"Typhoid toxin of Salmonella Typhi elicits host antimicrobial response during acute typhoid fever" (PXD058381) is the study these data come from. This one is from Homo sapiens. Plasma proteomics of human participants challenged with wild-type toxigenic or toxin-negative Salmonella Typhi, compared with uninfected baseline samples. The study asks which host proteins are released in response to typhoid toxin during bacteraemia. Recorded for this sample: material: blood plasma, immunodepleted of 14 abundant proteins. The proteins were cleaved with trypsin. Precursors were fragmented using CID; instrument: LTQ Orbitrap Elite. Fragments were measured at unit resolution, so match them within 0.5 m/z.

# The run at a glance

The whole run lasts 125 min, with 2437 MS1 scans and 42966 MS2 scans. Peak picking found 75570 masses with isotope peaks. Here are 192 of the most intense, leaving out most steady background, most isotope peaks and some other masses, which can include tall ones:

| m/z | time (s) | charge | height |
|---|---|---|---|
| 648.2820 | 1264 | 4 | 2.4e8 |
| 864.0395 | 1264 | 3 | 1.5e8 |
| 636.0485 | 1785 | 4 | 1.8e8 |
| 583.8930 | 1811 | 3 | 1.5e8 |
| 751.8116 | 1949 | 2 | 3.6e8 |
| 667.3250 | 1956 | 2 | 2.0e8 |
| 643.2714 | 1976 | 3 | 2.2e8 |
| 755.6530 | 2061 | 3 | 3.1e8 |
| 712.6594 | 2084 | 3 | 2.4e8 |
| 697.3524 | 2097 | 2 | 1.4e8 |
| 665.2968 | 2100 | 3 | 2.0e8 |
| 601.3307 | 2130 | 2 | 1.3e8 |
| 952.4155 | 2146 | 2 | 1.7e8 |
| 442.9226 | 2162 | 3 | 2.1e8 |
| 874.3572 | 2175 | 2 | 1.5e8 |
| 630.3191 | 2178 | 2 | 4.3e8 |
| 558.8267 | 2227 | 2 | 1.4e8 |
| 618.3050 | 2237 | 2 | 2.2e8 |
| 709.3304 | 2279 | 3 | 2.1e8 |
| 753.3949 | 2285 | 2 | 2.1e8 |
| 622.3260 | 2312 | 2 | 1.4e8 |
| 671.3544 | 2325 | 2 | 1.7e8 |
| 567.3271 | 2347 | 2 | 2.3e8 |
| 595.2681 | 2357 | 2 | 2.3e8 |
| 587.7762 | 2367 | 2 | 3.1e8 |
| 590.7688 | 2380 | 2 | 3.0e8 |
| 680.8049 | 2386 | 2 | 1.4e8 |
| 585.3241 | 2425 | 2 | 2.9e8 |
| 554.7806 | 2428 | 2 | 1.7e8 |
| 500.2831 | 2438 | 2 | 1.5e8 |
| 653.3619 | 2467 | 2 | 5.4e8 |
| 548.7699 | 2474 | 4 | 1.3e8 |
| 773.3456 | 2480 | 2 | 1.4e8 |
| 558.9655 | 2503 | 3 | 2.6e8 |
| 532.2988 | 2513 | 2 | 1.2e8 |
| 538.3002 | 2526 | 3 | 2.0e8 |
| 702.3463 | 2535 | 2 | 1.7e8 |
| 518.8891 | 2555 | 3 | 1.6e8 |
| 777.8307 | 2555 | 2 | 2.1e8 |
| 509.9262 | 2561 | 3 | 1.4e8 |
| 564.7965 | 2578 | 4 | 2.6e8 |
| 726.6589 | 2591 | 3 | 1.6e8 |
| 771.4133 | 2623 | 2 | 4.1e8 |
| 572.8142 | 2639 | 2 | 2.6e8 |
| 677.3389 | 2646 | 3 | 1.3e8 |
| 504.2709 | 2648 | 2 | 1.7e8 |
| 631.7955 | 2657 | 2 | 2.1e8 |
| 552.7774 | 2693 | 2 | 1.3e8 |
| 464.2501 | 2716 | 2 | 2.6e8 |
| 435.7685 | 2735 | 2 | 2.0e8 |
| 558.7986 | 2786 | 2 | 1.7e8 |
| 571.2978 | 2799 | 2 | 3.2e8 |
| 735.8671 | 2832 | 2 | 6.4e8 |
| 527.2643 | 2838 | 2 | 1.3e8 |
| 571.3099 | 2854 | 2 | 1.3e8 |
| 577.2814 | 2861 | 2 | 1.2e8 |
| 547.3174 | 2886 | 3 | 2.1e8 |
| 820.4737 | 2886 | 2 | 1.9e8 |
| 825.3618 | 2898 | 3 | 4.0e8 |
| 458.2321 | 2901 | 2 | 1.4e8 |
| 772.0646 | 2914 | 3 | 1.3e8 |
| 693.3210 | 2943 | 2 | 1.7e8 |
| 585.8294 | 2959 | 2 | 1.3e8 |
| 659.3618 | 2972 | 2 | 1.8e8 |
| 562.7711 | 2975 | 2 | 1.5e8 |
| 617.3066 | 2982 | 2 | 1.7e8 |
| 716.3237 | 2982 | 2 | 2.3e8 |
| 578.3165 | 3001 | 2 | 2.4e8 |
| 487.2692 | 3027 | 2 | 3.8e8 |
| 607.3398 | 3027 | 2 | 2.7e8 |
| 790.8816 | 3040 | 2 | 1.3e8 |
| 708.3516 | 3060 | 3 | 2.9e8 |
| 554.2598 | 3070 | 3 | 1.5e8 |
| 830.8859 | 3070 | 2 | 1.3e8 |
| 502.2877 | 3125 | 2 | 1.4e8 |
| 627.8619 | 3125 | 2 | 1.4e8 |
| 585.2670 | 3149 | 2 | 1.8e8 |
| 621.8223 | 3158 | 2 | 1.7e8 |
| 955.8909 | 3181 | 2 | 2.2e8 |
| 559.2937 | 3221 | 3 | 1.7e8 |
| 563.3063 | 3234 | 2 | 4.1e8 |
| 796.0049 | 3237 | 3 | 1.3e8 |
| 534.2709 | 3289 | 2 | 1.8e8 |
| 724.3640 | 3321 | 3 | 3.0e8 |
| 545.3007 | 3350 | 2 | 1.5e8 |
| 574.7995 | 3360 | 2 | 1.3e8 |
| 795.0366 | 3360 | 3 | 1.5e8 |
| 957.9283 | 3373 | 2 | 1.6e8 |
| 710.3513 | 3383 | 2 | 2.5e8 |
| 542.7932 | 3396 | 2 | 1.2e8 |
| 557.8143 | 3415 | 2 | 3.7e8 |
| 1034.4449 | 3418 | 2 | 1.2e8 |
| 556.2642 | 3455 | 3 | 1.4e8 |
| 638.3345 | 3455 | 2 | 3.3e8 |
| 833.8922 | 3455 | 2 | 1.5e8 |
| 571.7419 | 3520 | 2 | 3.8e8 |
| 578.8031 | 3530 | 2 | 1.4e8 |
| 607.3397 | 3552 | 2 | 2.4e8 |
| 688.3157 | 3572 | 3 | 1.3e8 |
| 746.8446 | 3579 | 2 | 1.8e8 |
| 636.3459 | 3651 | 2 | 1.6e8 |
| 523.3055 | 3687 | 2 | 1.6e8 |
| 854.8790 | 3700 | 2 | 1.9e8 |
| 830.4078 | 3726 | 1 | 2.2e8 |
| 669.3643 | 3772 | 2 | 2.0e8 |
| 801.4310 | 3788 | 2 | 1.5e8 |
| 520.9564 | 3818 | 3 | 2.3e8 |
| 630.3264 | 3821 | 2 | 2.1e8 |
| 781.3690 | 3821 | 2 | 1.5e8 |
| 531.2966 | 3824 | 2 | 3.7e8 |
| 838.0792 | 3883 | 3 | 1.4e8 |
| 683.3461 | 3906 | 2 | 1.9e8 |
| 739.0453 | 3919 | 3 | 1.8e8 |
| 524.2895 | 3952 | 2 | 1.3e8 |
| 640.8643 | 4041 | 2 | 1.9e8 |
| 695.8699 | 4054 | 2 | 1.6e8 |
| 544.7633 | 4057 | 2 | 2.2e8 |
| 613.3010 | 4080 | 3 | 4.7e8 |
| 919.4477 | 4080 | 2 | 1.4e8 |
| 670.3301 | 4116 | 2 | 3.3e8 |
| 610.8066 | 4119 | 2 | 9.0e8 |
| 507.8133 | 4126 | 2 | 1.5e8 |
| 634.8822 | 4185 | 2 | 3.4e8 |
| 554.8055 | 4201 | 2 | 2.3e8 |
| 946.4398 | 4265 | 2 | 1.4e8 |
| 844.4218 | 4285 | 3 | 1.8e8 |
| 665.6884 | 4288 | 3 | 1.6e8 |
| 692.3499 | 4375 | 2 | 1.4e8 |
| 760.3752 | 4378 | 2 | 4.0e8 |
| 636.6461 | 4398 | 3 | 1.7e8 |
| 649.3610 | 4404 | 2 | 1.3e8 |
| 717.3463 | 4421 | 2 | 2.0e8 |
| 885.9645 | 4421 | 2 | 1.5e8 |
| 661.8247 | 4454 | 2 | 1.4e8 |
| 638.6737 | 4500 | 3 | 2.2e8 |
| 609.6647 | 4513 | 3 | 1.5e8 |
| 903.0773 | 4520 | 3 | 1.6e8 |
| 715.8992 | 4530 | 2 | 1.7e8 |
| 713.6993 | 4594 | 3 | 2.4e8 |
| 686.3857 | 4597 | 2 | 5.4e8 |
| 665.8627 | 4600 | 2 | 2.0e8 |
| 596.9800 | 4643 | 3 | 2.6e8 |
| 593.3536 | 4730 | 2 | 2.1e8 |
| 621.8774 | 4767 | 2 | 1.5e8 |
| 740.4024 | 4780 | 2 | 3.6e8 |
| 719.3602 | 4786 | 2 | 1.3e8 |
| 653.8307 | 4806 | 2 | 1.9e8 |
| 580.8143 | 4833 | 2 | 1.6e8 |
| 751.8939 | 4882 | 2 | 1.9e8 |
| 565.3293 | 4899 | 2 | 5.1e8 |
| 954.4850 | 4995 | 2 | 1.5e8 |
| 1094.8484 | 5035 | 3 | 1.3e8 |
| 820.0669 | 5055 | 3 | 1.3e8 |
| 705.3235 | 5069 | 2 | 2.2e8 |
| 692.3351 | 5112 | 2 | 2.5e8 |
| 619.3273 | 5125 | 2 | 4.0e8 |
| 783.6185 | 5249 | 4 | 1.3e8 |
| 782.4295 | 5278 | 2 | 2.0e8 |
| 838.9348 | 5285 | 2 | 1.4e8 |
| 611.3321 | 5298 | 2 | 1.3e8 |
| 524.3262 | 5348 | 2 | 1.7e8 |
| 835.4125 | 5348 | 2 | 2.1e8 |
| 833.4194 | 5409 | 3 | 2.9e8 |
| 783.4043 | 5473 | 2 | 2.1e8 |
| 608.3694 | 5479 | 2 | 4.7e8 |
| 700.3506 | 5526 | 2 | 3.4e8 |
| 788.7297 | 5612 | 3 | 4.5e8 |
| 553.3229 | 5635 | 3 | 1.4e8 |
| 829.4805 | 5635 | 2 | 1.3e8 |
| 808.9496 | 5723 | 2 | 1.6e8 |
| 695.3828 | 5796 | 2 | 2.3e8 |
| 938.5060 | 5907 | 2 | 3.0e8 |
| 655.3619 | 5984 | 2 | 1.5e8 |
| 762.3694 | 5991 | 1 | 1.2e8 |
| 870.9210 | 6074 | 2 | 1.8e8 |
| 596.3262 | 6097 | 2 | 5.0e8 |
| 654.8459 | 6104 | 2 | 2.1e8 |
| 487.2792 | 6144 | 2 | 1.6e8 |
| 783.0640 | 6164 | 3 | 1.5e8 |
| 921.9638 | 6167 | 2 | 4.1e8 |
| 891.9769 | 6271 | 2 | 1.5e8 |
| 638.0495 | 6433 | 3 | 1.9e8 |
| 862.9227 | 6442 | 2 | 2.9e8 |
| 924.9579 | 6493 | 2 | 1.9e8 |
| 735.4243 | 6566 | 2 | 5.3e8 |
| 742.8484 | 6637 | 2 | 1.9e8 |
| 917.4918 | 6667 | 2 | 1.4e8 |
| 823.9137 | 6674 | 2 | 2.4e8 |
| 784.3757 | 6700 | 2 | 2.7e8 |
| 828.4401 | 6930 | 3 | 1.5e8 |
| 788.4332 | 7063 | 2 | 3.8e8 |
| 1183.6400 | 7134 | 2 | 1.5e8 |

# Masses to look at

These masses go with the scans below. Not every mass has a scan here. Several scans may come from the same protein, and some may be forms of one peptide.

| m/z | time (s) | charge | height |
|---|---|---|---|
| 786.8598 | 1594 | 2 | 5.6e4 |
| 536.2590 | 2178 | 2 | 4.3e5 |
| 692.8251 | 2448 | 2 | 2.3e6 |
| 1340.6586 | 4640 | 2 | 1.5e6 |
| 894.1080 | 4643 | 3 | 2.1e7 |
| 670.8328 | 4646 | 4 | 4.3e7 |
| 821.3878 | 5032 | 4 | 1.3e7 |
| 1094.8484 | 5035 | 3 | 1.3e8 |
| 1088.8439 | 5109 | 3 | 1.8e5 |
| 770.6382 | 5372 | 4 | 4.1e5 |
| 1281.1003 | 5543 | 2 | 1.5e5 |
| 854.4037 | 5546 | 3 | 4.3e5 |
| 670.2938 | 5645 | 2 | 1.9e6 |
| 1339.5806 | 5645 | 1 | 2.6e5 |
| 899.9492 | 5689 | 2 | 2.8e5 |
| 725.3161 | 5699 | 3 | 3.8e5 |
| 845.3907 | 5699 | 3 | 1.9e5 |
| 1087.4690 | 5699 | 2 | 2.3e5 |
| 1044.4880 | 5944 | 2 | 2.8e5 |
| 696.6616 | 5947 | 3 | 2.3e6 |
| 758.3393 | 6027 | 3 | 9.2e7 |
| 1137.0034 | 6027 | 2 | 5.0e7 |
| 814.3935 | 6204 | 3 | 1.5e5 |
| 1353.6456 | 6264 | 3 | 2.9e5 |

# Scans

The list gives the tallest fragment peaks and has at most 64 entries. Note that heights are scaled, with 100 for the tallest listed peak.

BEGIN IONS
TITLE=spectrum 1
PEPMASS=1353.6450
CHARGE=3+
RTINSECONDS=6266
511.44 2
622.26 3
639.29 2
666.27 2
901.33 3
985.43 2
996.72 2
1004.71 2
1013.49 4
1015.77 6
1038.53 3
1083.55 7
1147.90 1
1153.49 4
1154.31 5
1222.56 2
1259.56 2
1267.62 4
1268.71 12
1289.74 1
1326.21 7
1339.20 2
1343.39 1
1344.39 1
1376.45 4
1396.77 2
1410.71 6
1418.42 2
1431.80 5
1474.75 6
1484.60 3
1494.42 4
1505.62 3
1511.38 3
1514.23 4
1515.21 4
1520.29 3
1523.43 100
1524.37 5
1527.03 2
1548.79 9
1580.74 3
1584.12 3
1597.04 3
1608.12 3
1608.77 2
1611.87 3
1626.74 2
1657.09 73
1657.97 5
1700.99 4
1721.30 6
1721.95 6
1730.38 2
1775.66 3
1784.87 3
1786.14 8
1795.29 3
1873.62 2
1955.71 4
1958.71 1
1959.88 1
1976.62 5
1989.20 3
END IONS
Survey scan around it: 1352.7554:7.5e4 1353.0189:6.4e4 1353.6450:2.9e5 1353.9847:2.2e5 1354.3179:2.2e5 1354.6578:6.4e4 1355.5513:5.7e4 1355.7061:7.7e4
First choice: LLQDEFPGIPSPLDAAVEC(+57.02)HRGEC(+57.02)QAEGVLFFQGDR via the M+1 peak (90%)
Identified fragments:
  1523.43 y27^2
  1657.09 y30^2
  1268.71 y22^2
  1786.14 y32-H2O^2
  1326.21 y23^2
  1083.55 y18^2
  1474.75 y26^2
  1410.71 b25^2
  1514.23 y27-H2O^2
  1013.49 b9
  1038.53 y9
  1608.12 y29^2
  622.26 y5
  1730.38 y31^2

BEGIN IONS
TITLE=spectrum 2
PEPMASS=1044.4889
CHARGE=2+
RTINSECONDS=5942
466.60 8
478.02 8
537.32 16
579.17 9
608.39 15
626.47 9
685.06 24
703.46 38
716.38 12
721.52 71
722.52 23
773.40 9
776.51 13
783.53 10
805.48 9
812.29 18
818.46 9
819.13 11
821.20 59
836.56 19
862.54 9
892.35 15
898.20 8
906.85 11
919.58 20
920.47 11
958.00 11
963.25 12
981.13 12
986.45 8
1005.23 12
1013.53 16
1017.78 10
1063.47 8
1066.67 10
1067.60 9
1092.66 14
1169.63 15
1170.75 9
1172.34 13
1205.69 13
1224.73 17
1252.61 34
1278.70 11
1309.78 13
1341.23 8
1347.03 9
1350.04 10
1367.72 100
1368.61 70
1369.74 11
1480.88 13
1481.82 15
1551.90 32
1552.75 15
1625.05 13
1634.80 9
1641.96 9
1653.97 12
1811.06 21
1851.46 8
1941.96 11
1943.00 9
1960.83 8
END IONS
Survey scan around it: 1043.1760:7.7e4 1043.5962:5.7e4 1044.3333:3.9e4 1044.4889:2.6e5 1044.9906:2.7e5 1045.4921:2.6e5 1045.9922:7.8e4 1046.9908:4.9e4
First choice: FQGDREWFWDLATGTMK (99%)
Identified fragments:
  1367.72 b10
  721.52 y7
  1368.61 b10+i
  821.20 y13^2
  703.46 y7-H2O
  1252.61 b9
  1551.90 b12
  722.52 y7+i
  1811.06 b15
  919.58 b7
  836.56 y8
  537.32 y5
  1169.63 y10
  1552.75 b12+i
  608.39 y6
  1481.82 b11+i
  776.51 b12^2
  1480.88 b11
  716.38 b6-NH3
  1941.96 b16
  920.47 b7+i
  1066.67 b8
  1634.80 b13-H2O
  1943.00 b16+i
  1170.75 y10+i
  1067.60 b8+i

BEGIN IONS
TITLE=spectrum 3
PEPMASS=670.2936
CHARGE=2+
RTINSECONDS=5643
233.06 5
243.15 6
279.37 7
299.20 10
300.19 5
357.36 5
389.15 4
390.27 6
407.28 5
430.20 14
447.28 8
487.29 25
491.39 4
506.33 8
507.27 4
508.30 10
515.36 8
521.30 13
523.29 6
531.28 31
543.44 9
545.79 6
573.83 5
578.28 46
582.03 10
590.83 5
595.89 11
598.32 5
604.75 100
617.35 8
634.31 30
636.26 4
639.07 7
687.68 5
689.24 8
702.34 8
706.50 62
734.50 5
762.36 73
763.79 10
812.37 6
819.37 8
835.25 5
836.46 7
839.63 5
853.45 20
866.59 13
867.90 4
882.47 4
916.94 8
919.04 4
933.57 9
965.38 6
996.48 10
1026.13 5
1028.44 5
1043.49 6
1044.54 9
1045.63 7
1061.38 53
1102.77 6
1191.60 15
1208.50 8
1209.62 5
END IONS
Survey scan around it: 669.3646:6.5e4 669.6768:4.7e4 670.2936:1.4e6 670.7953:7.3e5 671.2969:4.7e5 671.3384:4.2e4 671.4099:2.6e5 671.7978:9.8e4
First choice: YYC(+57.02)FQGNQFL (99%)
Identified fragments:
  762.36 b5
  706.50 y6
  1061.38 b8
  578.28 y5
  634.31 b4
  487.29 b3
  853.45 y7
  1191.60 b9-NH3
  521.30 y4
  299.20 a2
  996.48 y8-NH3
  1044.54 b8-NH3
  933.57 b7
  819.37 b6
  1208.50 b9
  279.37 y2
  1045.63 b8-NH3+i
  836.46 y7-NH3
  390.27 y3-NH3
  1043.49 b8-H2O
  407.28 y3
  1209.62 b9+i

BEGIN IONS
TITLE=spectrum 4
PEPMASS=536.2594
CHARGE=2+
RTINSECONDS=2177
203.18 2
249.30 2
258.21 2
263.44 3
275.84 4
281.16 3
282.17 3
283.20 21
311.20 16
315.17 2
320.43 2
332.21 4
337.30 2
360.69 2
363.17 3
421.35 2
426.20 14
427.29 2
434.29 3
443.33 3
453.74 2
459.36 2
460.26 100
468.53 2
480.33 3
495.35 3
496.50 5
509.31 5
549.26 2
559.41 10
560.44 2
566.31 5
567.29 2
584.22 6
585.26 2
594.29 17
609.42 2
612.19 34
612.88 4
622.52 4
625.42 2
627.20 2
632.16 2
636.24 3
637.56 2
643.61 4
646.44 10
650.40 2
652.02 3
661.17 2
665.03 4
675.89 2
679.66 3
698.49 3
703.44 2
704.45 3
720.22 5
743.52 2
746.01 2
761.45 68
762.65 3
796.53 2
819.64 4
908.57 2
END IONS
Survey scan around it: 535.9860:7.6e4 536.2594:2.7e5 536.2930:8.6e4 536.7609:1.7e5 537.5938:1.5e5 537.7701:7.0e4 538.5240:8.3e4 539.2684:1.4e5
First choice: YFDSVPTSR (99%)
Identified fragments:
  460.26 y4
  761.45 y7
  612.19 b5
  283.20 a2
  594.29 b5-H2O
  311.20 b2
  426.20 b3
  559.41 y5
  646.44 y6
  363.17 y3
  443.33 y4-NH3
  908.57 y8
  427.29 b3+i
  560.44 y5+i

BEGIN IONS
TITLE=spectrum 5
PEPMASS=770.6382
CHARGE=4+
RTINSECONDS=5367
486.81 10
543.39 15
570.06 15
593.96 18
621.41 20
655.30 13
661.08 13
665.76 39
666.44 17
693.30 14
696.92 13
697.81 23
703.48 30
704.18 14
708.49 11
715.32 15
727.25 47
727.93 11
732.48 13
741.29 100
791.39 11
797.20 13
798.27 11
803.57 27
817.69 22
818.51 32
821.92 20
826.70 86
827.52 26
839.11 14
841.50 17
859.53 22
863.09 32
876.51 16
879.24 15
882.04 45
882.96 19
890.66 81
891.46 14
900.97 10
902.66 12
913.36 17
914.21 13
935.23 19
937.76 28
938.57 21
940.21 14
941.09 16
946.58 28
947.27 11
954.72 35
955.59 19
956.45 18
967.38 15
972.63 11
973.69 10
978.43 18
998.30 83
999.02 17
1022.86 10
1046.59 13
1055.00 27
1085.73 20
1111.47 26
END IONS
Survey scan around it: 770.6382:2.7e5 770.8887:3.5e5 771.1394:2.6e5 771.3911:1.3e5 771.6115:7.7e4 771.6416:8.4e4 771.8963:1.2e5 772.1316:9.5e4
First choice: LQETSNWLLSQQQAD(-18.01)GSFQDLSPVIHR (55%) / LQETSNWLLSQQQADGSFQD(-18.01)LSPVIHR (20%)
Identified fragments for the first candidate:
  741.29 y20^3
  826.70 y15^2
  998.30 y18^2
  890.66 y16^2
  727.25 y13^2
  665.76 y18^3
  954.72 y17^2
  863.09 b15^2
  703.48 y19^3
  803.57 y7-H2O or y21^3
  1111.47 y20^2
  859.53 b7
  1085.73 b9
  621.41 y5
  935.23 b17^2
  841.50 b7-H2O or y22^3
  972.63 b8
  708.49 y6

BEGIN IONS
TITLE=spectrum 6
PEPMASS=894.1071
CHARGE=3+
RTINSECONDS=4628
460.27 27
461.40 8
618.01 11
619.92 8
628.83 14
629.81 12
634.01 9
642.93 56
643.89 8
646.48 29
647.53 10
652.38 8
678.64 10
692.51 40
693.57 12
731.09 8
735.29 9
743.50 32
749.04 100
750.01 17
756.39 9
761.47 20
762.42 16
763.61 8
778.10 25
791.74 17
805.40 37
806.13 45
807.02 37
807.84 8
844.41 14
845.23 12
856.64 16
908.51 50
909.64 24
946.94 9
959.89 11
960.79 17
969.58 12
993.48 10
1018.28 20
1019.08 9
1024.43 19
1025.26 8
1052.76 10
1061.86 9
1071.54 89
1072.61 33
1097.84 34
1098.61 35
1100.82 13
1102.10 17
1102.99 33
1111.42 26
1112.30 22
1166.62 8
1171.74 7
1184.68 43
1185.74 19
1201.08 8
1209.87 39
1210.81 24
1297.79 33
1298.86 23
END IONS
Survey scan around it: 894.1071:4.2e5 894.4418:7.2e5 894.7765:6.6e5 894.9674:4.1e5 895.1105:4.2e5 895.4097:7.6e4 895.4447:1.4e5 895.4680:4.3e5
Compared with scan 4, the neutral mass is about 1608.80 Da heavier. Recurring here: that scan's y4, y6, y7 and y8.
First choice: YVSHFETEGPHVLLYFDSVPTSR (99%)
Identified fragments:
  749.04 b13^2
  1071.54 y9
  642.93 b11^2
  908.51 y8
  1184.68 y10
  692.51 b12^2
  1209.87 y21^2
  805.40 b14^2
  1097.84 y19^2
  1072.61 y9+i
  1297.79 y11
  743.50 y7-H2O
  646.48 y6
  460.27 y4
  1111.42 b19^2
  778.10 y20^3
  909.64 y8+i
  1298.86 y11+i
  761.47 y7
  1018.28 b17^2
  1185.74 y10+i
  1024.43 y18^2
  1102.10 b19-H2O^2
  960.79 b16^2
  844.41 y15^2
  993.48 b8
  647.53 y6+i
  1052.76 b18-H2O^2
  1061.86 b18^2
  461.40 y4+i

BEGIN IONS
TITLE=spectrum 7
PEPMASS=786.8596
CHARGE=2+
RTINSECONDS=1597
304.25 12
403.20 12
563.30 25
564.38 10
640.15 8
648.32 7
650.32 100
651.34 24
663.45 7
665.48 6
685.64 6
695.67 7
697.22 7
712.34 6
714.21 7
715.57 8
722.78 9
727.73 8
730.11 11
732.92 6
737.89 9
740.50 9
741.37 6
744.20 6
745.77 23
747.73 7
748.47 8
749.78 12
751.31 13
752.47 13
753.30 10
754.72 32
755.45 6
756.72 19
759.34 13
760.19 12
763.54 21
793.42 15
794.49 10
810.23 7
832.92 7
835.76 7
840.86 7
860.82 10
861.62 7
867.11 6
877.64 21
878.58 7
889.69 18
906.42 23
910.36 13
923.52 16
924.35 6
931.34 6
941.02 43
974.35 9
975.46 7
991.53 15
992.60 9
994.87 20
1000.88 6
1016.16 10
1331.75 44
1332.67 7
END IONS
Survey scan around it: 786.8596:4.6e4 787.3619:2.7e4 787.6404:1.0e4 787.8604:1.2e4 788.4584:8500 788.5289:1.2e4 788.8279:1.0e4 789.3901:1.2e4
First choice: LQN(-17.03)NENNISC(+57.02)VER (40%) / LQNN(-17.03)ENNISC(+57.02)VER (35%)
Identified fragments for the first candidate:
  650.32 y5
  1331.75 y11
  563.30 y4
  651.34 y5+i
  906.42 b8-NH3
  763.54 y6
  877.64 y7
  923.52 b8
  991.53 y8
  793.42 b7-NH3
  304.25 y2
  403.20 y3
  878.58 y7+i
  810.23 b7
  1332.67 y11+i
  924.35 b8+i

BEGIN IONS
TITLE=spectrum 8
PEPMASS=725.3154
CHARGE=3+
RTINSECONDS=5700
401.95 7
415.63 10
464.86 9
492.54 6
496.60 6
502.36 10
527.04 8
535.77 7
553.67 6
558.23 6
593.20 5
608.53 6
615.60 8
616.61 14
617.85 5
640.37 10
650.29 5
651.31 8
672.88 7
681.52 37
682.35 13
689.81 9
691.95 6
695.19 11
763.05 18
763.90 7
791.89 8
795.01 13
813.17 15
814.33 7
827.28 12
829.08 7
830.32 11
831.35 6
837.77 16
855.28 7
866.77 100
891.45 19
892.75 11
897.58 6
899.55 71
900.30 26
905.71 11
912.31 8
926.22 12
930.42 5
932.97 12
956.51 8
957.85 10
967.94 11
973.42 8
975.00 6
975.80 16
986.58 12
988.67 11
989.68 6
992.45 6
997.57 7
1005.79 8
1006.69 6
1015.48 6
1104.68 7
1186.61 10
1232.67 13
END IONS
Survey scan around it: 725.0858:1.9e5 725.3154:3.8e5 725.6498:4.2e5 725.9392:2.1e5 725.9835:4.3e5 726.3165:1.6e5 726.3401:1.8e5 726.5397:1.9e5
First choice: AAC(+57.02)AQLNDFLQEYGTQGC(+57.02)Q (90%)
Identified fragments:
  681.52 b12^2
  763.05 b13^2
  813.17 y7
  1232.67 b11
  502.36 b5
  1005.79 b18-H2O^2
  814.33 y7+i
  1104.68 b10
  650.29 y6
  593.20 y5

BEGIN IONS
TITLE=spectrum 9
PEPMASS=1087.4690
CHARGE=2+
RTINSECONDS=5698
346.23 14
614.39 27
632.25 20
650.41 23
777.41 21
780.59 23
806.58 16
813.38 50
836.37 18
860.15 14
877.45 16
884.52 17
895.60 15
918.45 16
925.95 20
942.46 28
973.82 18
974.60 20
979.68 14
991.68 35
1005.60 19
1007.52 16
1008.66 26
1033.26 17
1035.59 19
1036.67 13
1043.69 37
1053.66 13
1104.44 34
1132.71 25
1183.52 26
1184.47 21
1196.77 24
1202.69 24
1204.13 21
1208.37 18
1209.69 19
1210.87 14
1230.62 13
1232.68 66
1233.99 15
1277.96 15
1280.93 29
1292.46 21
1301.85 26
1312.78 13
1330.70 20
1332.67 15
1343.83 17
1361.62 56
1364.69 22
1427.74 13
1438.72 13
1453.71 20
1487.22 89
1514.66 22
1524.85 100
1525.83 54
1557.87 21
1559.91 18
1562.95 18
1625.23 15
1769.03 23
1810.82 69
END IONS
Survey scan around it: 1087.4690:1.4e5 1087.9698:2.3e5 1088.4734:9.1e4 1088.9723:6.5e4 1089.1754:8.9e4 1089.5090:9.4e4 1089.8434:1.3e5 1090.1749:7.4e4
The same neutral mass as scan 8, in a different charge state and at about the same time. The peaks in common include scan 8's b10, b11, y6 and y7.
First choice: AAC(+57.02)AQLNDFLQEYGTQGC(+57.02)Q (90%)
Identified fragments:
  1524.85 b13
  1810.82 b16
  1232.68 b11
  1361.62 b12
  1525.83 b13+i
  813.38 y7
  991.68 b9
  1104.44 b10
  942.46 y8
  1183.52 y10
  650.41 y6
  1184.47 y10+i
  632.25 y6-H2O
  1330.70 y11
  974.60 b9-NH3
  1559.91 y13
  346.23 a4 or y3-H2O
  1427.74 y12-H2O

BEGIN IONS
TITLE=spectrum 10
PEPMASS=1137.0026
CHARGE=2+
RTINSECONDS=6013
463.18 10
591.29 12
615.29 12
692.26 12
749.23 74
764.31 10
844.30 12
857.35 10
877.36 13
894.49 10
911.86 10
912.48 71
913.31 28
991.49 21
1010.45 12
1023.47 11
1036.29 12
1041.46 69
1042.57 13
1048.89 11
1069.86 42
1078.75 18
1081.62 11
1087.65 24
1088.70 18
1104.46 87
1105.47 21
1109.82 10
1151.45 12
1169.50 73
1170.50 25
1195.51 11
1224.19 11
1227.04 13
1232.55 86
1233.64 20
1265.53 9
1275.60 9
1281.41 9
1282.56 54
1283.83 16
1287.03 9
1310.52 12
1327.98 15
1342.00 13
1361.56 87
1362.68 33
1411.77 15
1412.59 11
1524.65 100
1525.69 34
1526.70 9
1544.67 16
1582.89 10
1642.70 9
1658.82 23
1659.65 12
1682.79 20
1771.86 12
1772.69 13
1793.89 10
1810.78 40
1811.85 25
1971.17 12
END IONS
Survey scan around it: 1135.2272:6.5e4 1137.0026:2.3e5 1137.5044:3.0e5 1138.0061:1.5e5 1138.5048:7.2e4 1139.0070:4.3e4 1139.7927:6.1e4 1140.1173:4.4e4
Against scan 8, the neutral mass is about 99.07 Da heavier. The peaks in common include that scan's b10 and b11. Shifted by that mass: that scan's y5 to 692.26 (y6 here), y6 to 749.23 (y7 here), y7 to 912.48 (y8 here).
First choice: AAC(+57.02)AQLNDFLQEYGTQGC(+57.02)QV (99%)
Identified fragments:
  1524.65 b13
  1361.56 b12
  1104.46 b10
  1232.55 b11
  749.23 y7
  1169.50 y10
  912.48 y8
  1041.46 y9
  1282.56 y11
  1810.78 b16
  1525.69 b13+i
  1362.68 b12+i
  913.31 y8+i
  1811.85 b16+i
  1170.50 y10+i
  1658.82 y14
  991.49 b9
  1105.47 b10+i
  1233.64 b11+i
  1682.79 b15
  1544.67 y13
  1772.69 y15+i
  1042.57 y9+i
  692.26 y6
  1771.86 y15
  1151.45 y10-H2O
  1659.65 y14+i
  615.29 b6
  844.30 b8
  591.29 y5
  1023.47 y9-H2O
  463.18 y4
  1265.53 y11-NH3

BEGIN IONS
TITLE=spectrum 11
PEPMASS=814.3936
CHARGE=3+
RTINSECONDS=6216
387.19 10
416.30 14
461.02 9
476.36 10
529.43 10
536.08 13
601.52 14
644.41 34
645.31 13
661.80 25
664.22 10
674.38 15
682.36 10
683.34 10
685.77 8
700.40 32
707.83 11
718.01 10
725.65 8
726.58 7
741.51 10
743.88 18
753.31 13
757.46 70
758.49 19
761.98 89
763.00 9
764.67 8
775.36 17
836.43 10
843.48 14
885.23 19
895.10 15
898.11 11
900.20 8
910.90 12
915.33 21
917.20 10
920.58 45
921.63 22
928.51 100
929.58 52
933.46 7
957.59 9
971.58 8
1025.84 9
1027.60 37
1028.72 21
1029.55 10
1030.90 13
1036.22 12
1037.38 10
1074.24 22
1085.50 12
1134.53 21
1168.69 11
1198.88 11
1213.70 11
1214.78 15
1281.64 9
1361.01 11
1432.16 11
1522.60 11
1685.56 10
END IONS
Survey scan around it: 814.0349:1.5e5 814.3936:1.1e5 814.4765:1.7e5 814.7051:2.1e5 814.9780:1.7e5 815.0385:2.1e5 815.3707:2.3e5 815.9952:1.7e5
First choice: DEPRSDEC(+57.02)GINPGEKIAS(+27.99)IPTK (25%) / DEPRSDEC(+57.02)GINPGEKIASIPT(+27.99)K (15%) / DPKESQNVESIFM(+15.99)C(+57.02)LAC(+57.02)RLK (5%)
Identified fragments for the first candidate:
  928.51 y17^2
  757.46 y7
  644.41 y6
  700.40 b6
  758.49 y7+i
  645.31 y6+i
  1168.69 y11
  683.34 b6-NH3
  718.01 y14-H2O^2
  682.36 b6-H2O
  685.77 b12^2

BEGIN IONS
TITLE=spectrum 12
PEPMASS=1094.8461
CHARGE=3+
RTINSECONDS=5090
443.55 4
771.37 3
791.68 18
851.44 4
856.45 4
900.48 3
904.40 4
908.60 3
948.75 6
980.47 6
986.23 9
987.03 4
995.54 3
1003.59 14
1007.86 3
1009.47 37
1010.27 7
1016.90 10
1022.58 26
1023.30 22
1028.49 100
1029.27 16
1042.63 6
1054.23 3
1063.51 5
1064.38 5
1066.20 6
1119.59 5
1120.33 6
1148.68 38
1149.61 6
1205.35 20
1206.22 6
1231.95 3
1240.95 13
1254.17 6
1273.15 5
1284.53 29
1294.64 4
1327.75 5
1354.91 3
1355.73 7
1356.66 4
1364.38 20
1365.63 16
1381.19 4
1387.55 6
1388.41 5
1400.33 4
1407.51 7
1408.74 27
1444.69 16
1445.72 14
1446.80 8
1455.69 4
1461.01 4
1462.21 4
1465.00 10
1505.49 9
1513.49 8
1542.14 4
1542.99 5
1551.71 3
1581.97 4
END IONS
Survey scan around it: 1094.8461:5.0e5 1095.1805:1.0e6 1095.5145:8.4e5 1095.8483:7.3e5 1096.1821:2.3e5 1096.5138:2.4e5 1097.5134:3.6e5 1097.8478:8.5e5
First choice: SLGPNSC(+57.02)SANGPGLYLIHGPNLYC(+57.02)YSDVEK (99%)
Identified fragments:
  1028.49 y28^3 or b11-NH3
  1009.47 y27^3
  1284.53 y23^2 or a14
  1364.38 y24^2
  1205.35 y21^2
  791.68 y13^2
  1444.69 y12
  1445.72 y12+i
  1240.95 y22^2
  1465.00 y26^2
  986.23 y16^2
  1513.49 y27^2
  1387.55 y11
  1042.63 y17^2
  948.75 b19^2
  1119.59 y19^2
  1388.41 y11+i
  1063.51 y8
  851.44 b17^2
  1294.64 b14-H2O
  1054.23 b21^2
  900.48 y7

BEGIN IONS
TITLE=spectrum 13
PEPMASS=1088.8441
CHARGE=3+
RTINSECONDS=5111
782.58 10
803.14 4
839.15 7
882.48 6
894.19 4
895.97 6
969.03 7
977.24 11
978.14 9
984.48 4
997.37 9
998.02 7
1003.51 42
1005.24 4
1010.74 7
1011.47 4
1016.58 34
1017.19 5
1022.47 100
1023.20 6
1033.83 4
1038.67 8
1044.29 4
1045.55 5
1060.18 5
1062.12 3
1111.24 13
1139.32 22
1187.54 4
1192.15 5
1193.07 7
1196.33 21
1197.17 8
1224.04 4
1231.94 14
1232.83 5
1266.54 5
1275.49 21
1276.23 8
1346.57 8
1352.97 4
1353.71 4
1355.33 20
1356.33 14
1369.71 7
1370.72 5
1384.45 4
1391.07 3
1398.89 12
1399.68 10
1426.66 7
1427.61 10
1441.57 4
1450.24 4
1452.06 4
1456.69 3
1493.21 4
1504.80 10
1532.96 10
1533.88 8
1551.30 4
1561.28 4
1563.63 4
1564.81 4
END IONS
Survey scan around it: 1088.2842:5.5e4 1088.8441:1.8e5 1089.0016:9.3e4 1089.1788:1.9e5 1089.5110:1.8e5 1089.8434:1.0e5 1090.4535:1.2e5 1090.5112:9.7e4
Relative to scan 12, the neutral mass is about 18.01 Da lighter. Moved by the same mass, divided by the ion's charge: that scan's y7 to 882.48, y11 to 1369.71, y12 to 1426.66, y13^2 to 782.58, y16^2 to 977.24.
First choice: SLGPNSC(+57.02)SANGPGLYLIHGPNLYC(+57.02)YSD(-18.01)VEK (50%) / SLGPNSC(+57.02)SANGPGLYLIHGPNLYC(+57.02)YS(-18.01)DVEK (20%) / SLGPNSC(+57.02)SANGPGLYLIHGPNLYC(+57.02)YSDVE(-18.01)K (15%)
Identified fragments for the first candidate:
  1022.47 y28^3
  1003.51 y27^3
  1016.58 y28-H2O^3 or y28-NH3^3
  1139.32 y20^2
  1196.33 y21^2
  1275.49 y23^2
  1355.33 y24^2
  1231.94 y22^2
  1398.89 y25^2
  977.24 y16^2
  782.58 y13^2
  1532.96 y28^2
  997.37 b20^2 or y27-H2O^3
  1346.57 y24-NH3^2 or y24-H2O^2
  1426.66 y12
  1369.71 y11
  882.48 y7
  1370.72 y11+i
  1192.15 b23^2
  1563.63 y13
  1564.81 y13+i
  1353.71 b25^2
  1062.12 y18^2

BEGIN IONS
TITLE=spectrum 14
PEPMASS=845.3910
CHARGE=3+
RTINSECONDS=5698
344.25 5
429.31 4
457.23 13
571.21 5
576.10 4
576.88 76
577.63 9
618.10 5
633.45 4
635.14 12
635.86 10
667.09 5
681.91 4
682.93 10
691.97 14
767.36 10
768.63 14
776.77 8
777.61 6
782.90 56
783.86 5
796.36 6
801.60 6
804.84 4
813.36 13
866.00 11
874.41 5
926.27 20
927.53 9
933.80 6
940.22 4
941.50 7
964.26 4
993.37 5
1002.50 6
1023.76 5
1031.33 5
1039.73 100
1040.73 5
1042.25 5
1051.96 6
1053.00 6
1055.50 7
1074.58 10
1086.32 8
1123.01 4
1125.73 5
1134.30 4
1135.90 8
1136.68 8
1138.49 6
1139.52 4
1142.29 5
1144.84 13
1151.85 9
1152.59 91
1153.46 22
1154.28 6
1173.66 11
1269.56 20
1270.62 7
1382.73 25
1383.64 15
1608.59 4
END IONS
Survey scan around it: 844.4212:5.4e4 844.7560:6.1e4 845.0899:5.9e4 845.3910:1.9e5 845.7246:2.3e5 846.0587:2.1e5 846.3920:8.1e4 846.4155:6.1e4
First choice: TLEIPGNSDPNMIPDGDFN(-17.03)SYVR (35%)
Identified fragments:
  1039.73 y19^2
  1152.59 y10
  576.88 y10^2
  1382.73 b13
  1153.46 y10+i
  1269.56 b12
  1383.64 b13+i
  691.97 b13^2
  768.63 y6
  457.23 b4
  635.14 b12^2
  682.93 b13-H2O^2
  927.53 b9
  1151.85 y21-H2O^2
  1270.62 b12+i
  1055.50 y9
  1138.49 b11
  344.25 b3
  429.31 a4
  633.45 y11^2
  1139.52 b11+i

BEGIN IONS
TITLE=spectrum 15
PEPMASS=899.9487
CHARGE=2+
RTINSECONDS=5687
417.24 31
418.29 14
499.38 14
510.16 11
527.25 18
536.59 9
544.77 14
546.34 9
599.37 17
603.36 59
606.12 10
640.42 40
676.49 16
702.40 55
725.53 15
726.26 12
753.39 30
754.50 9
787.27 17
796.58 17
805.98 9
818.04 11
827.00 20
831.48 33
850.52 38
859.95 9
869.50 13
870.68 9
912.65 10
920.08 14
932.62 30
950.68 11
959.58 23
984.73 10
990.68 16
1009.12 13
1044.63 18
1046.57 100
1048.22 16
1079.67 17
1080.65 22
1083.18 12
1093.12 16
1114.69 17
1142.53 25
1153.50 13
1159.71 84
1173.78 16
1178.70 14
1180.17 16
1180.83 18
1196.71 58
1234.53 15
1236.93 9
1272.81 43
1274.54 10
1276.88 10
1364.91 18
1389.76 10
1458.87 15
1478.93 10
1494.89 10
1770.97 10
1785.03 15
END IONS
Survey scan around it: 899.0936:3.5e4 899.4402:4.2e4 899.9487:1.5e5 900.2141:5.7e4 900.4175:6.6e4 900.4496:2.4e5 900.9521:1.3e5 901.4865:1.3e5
First choice: PGWWLLNTEVGENQR (99%)
Identified fragments:
  1046.57 y9
  1159.71 y10
  603.36 y5
  1196.71 b10
  702.40 y6
  1272.81 y11
  640.42 b5
  850.52 b7-NH3
  831.48 y7
  417.24 y3
  753.39 b6
  932.62 y8
  1080.65 b9-NH3
  527.25 b4
  1079.67 b9-H2O
  1458.87 y12
  725.53 a6
  499.38 a4
  1178.70 b10-H2O
  546.34 y4
  754.50 b6+i

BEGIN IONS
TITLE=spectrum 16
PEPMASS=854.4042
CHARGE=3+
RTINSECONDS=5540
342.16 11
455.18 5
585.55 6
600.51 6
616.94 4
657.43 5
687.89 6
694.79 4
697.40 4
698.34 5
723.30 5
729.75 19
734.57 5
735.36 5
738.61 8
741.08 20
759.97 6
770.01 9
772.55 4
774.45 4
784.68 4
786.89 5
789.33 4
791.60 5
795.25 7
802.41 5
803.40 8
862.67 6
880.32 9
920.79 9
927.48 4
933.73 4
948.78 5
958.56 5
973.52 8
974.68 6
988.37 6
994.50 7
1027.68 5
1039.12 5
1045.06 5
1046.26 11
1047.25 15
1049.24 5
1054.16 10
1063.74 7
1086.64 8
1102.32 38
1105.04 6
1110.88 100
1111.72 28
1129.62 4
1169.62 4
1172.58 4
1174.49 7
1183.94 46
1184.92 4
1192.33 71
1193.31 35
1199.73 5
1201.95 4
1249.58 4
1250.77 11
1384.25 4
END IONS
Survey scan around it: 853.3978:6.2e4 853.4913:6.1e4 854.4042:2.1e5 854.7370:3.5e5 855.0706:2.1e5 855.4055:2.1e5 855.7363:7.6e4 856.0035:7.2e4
Relative to scan 12, the neutral mass is about 721.33 Da lighter. Recurring here: that scan's b19^2 and b21^2. Shifted by that mass, divided by the ion's charge: scan 12's y8 to 342.16 (y2 here), y12 to 723.30 (y6 here), y22^2 to 880.32 (y16^2 here).
First choice: SLGPNSC(+57.02)SANGPGLYLIHGPNLYC(+57.02) (99%)
Identified fragments:
  1110.88 b22^2
  1192.33 b23^2
  1047.25 y19^2
  342.16 y2
  1054.16 b21^2
  880.32 y16^2
  973.52 y8
  738.61 b15^2
  1086.64 y9
  803.40 b8
  600.51 b13^2
  974.68 y8+i
  988.37 b10
  723.30 y6
  948.78 b19^2
  1199.73 b13
  455.18 y3
  698.34 b7-H2O
  1249.58 y10

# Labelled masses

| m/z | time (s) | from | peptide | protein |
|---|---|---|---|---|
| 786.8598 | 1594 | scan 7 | LQN(-17.03)NENNISC(+57.02)VER (only a guess) | CFHR1 (or a close relative), if the peptide is right |
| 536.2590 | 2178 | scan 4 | YFDSVPTSR | C4B (or a close relative) |
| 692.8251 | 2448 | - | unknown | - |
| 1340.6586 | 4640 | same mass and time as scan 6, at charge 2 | YVSHFETEGPHVLLYFDSVPTSR | C4B (or a close relative) |
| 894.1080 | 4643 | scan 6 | YVSHFETEGPHVLLYFDSVPTSR | C4B (or a close relative) |
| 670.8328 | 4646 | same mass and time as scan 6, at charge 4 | YVSHFETEGPHVLLYFDSVPTSR | C4B (or a close relative) |
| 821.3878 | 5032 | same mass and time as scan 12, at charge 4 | SLGPNSC(+57.02)SANGPGLYLIHGPNLYC(+57.02)YSDVEK | HPX |
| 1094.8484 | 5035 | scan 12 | SLGPNSC(+57.02)SANGPGLYLIHGPNLYC(+57.02)YSDVEK | HPX |
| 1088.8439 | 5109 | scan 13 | SLGPNSC(+57.02)SANGPGLYLIHGPNLYC(+57.02)YSD(-18.01)VEK (site uncertain) | HPX |
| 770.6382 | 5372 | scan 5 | LQETSNWLLSQQQAD(-18.01)GSFQDLSPVIHR (uncertain) | C4B, if the peptide is right |
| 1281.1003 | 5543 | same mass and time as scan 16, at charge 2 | SLGPNSC(+57.02)SANGPGLYLIHGPNLYC(+57.02) | HPX |
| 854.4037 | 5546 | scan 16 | SLGPNSC(+57.02)SANGPGLYLIHGPNLYC(+57.02) | HPX |
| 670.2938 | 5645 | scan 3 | YYC(+57.02)FQGNQFL | HPX |
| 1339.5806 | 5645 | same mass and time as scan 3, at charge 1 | YYC(+57.02)FQGNQFL | HPX |
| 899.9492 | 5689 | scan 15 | PGWWLLNTEVGENQR | F5 |
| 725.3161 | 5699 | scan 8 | AAC(+57.02)AQLNDFLQEYGTQGC(+57.02)Q | C4B (or a close relative) |
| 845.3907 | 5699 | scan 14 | TLEIPGNSDPNMIPDGDFN(-17.03)SYVR (only a guess) | C4B (or a close relative), if the peptide is right |
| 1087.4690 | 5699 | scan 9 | AAC(+57.02)AQLNDFLQEYGTQGC(+57.02)Q | C4B (or a close relative) |
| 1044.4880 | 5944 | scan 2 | FQGDREWFWDLATGTMK | HPX |
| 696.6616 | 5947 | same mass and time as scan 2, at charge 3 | FQGDREWFWDLATGTMK | HPX |
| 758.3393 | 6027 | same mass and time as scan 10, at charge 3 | AAC(+57.02)AQLNDFLQEYGTQGC(+57.02)QV | C4B (or a close relative) |
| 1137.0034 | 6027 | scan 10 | AAC(+57.02)AQLNDFLQEYGTQGC(+57.02)QV | C4B (or a close relative) |
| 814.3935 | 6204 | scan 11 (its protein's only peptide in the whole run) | DEPRSDEC(+57.02)GINPGEKIAS(+27.99)IPTK (only a guess) | FRMPD1, if the peptide is right (rests on one peptide) |
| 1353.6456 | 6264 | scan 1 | LLQDEFPGIPSPLDAAVEC(+57.02)HRGEC(+57.02)QAEGVLFFQGDR via the M+1 peak | HPX |

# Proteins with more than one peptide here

- Scans 1, 2, 3, 12, 13 and 16: 5 peptides of Hemopexin (HPX, P02790). These scans cover residues 131-178, 198-207 and 412-441 of its 462 residues.
- Scans 4, 6, 8, 9 and 10: 4 peptides of Complement C4-B (C4B, P0C0L5). These scans cover residues 1511-1533 and 1725-1744 of its 1744 residues. Each could also come from a close relative. Scans 5 and 14 may belong here too.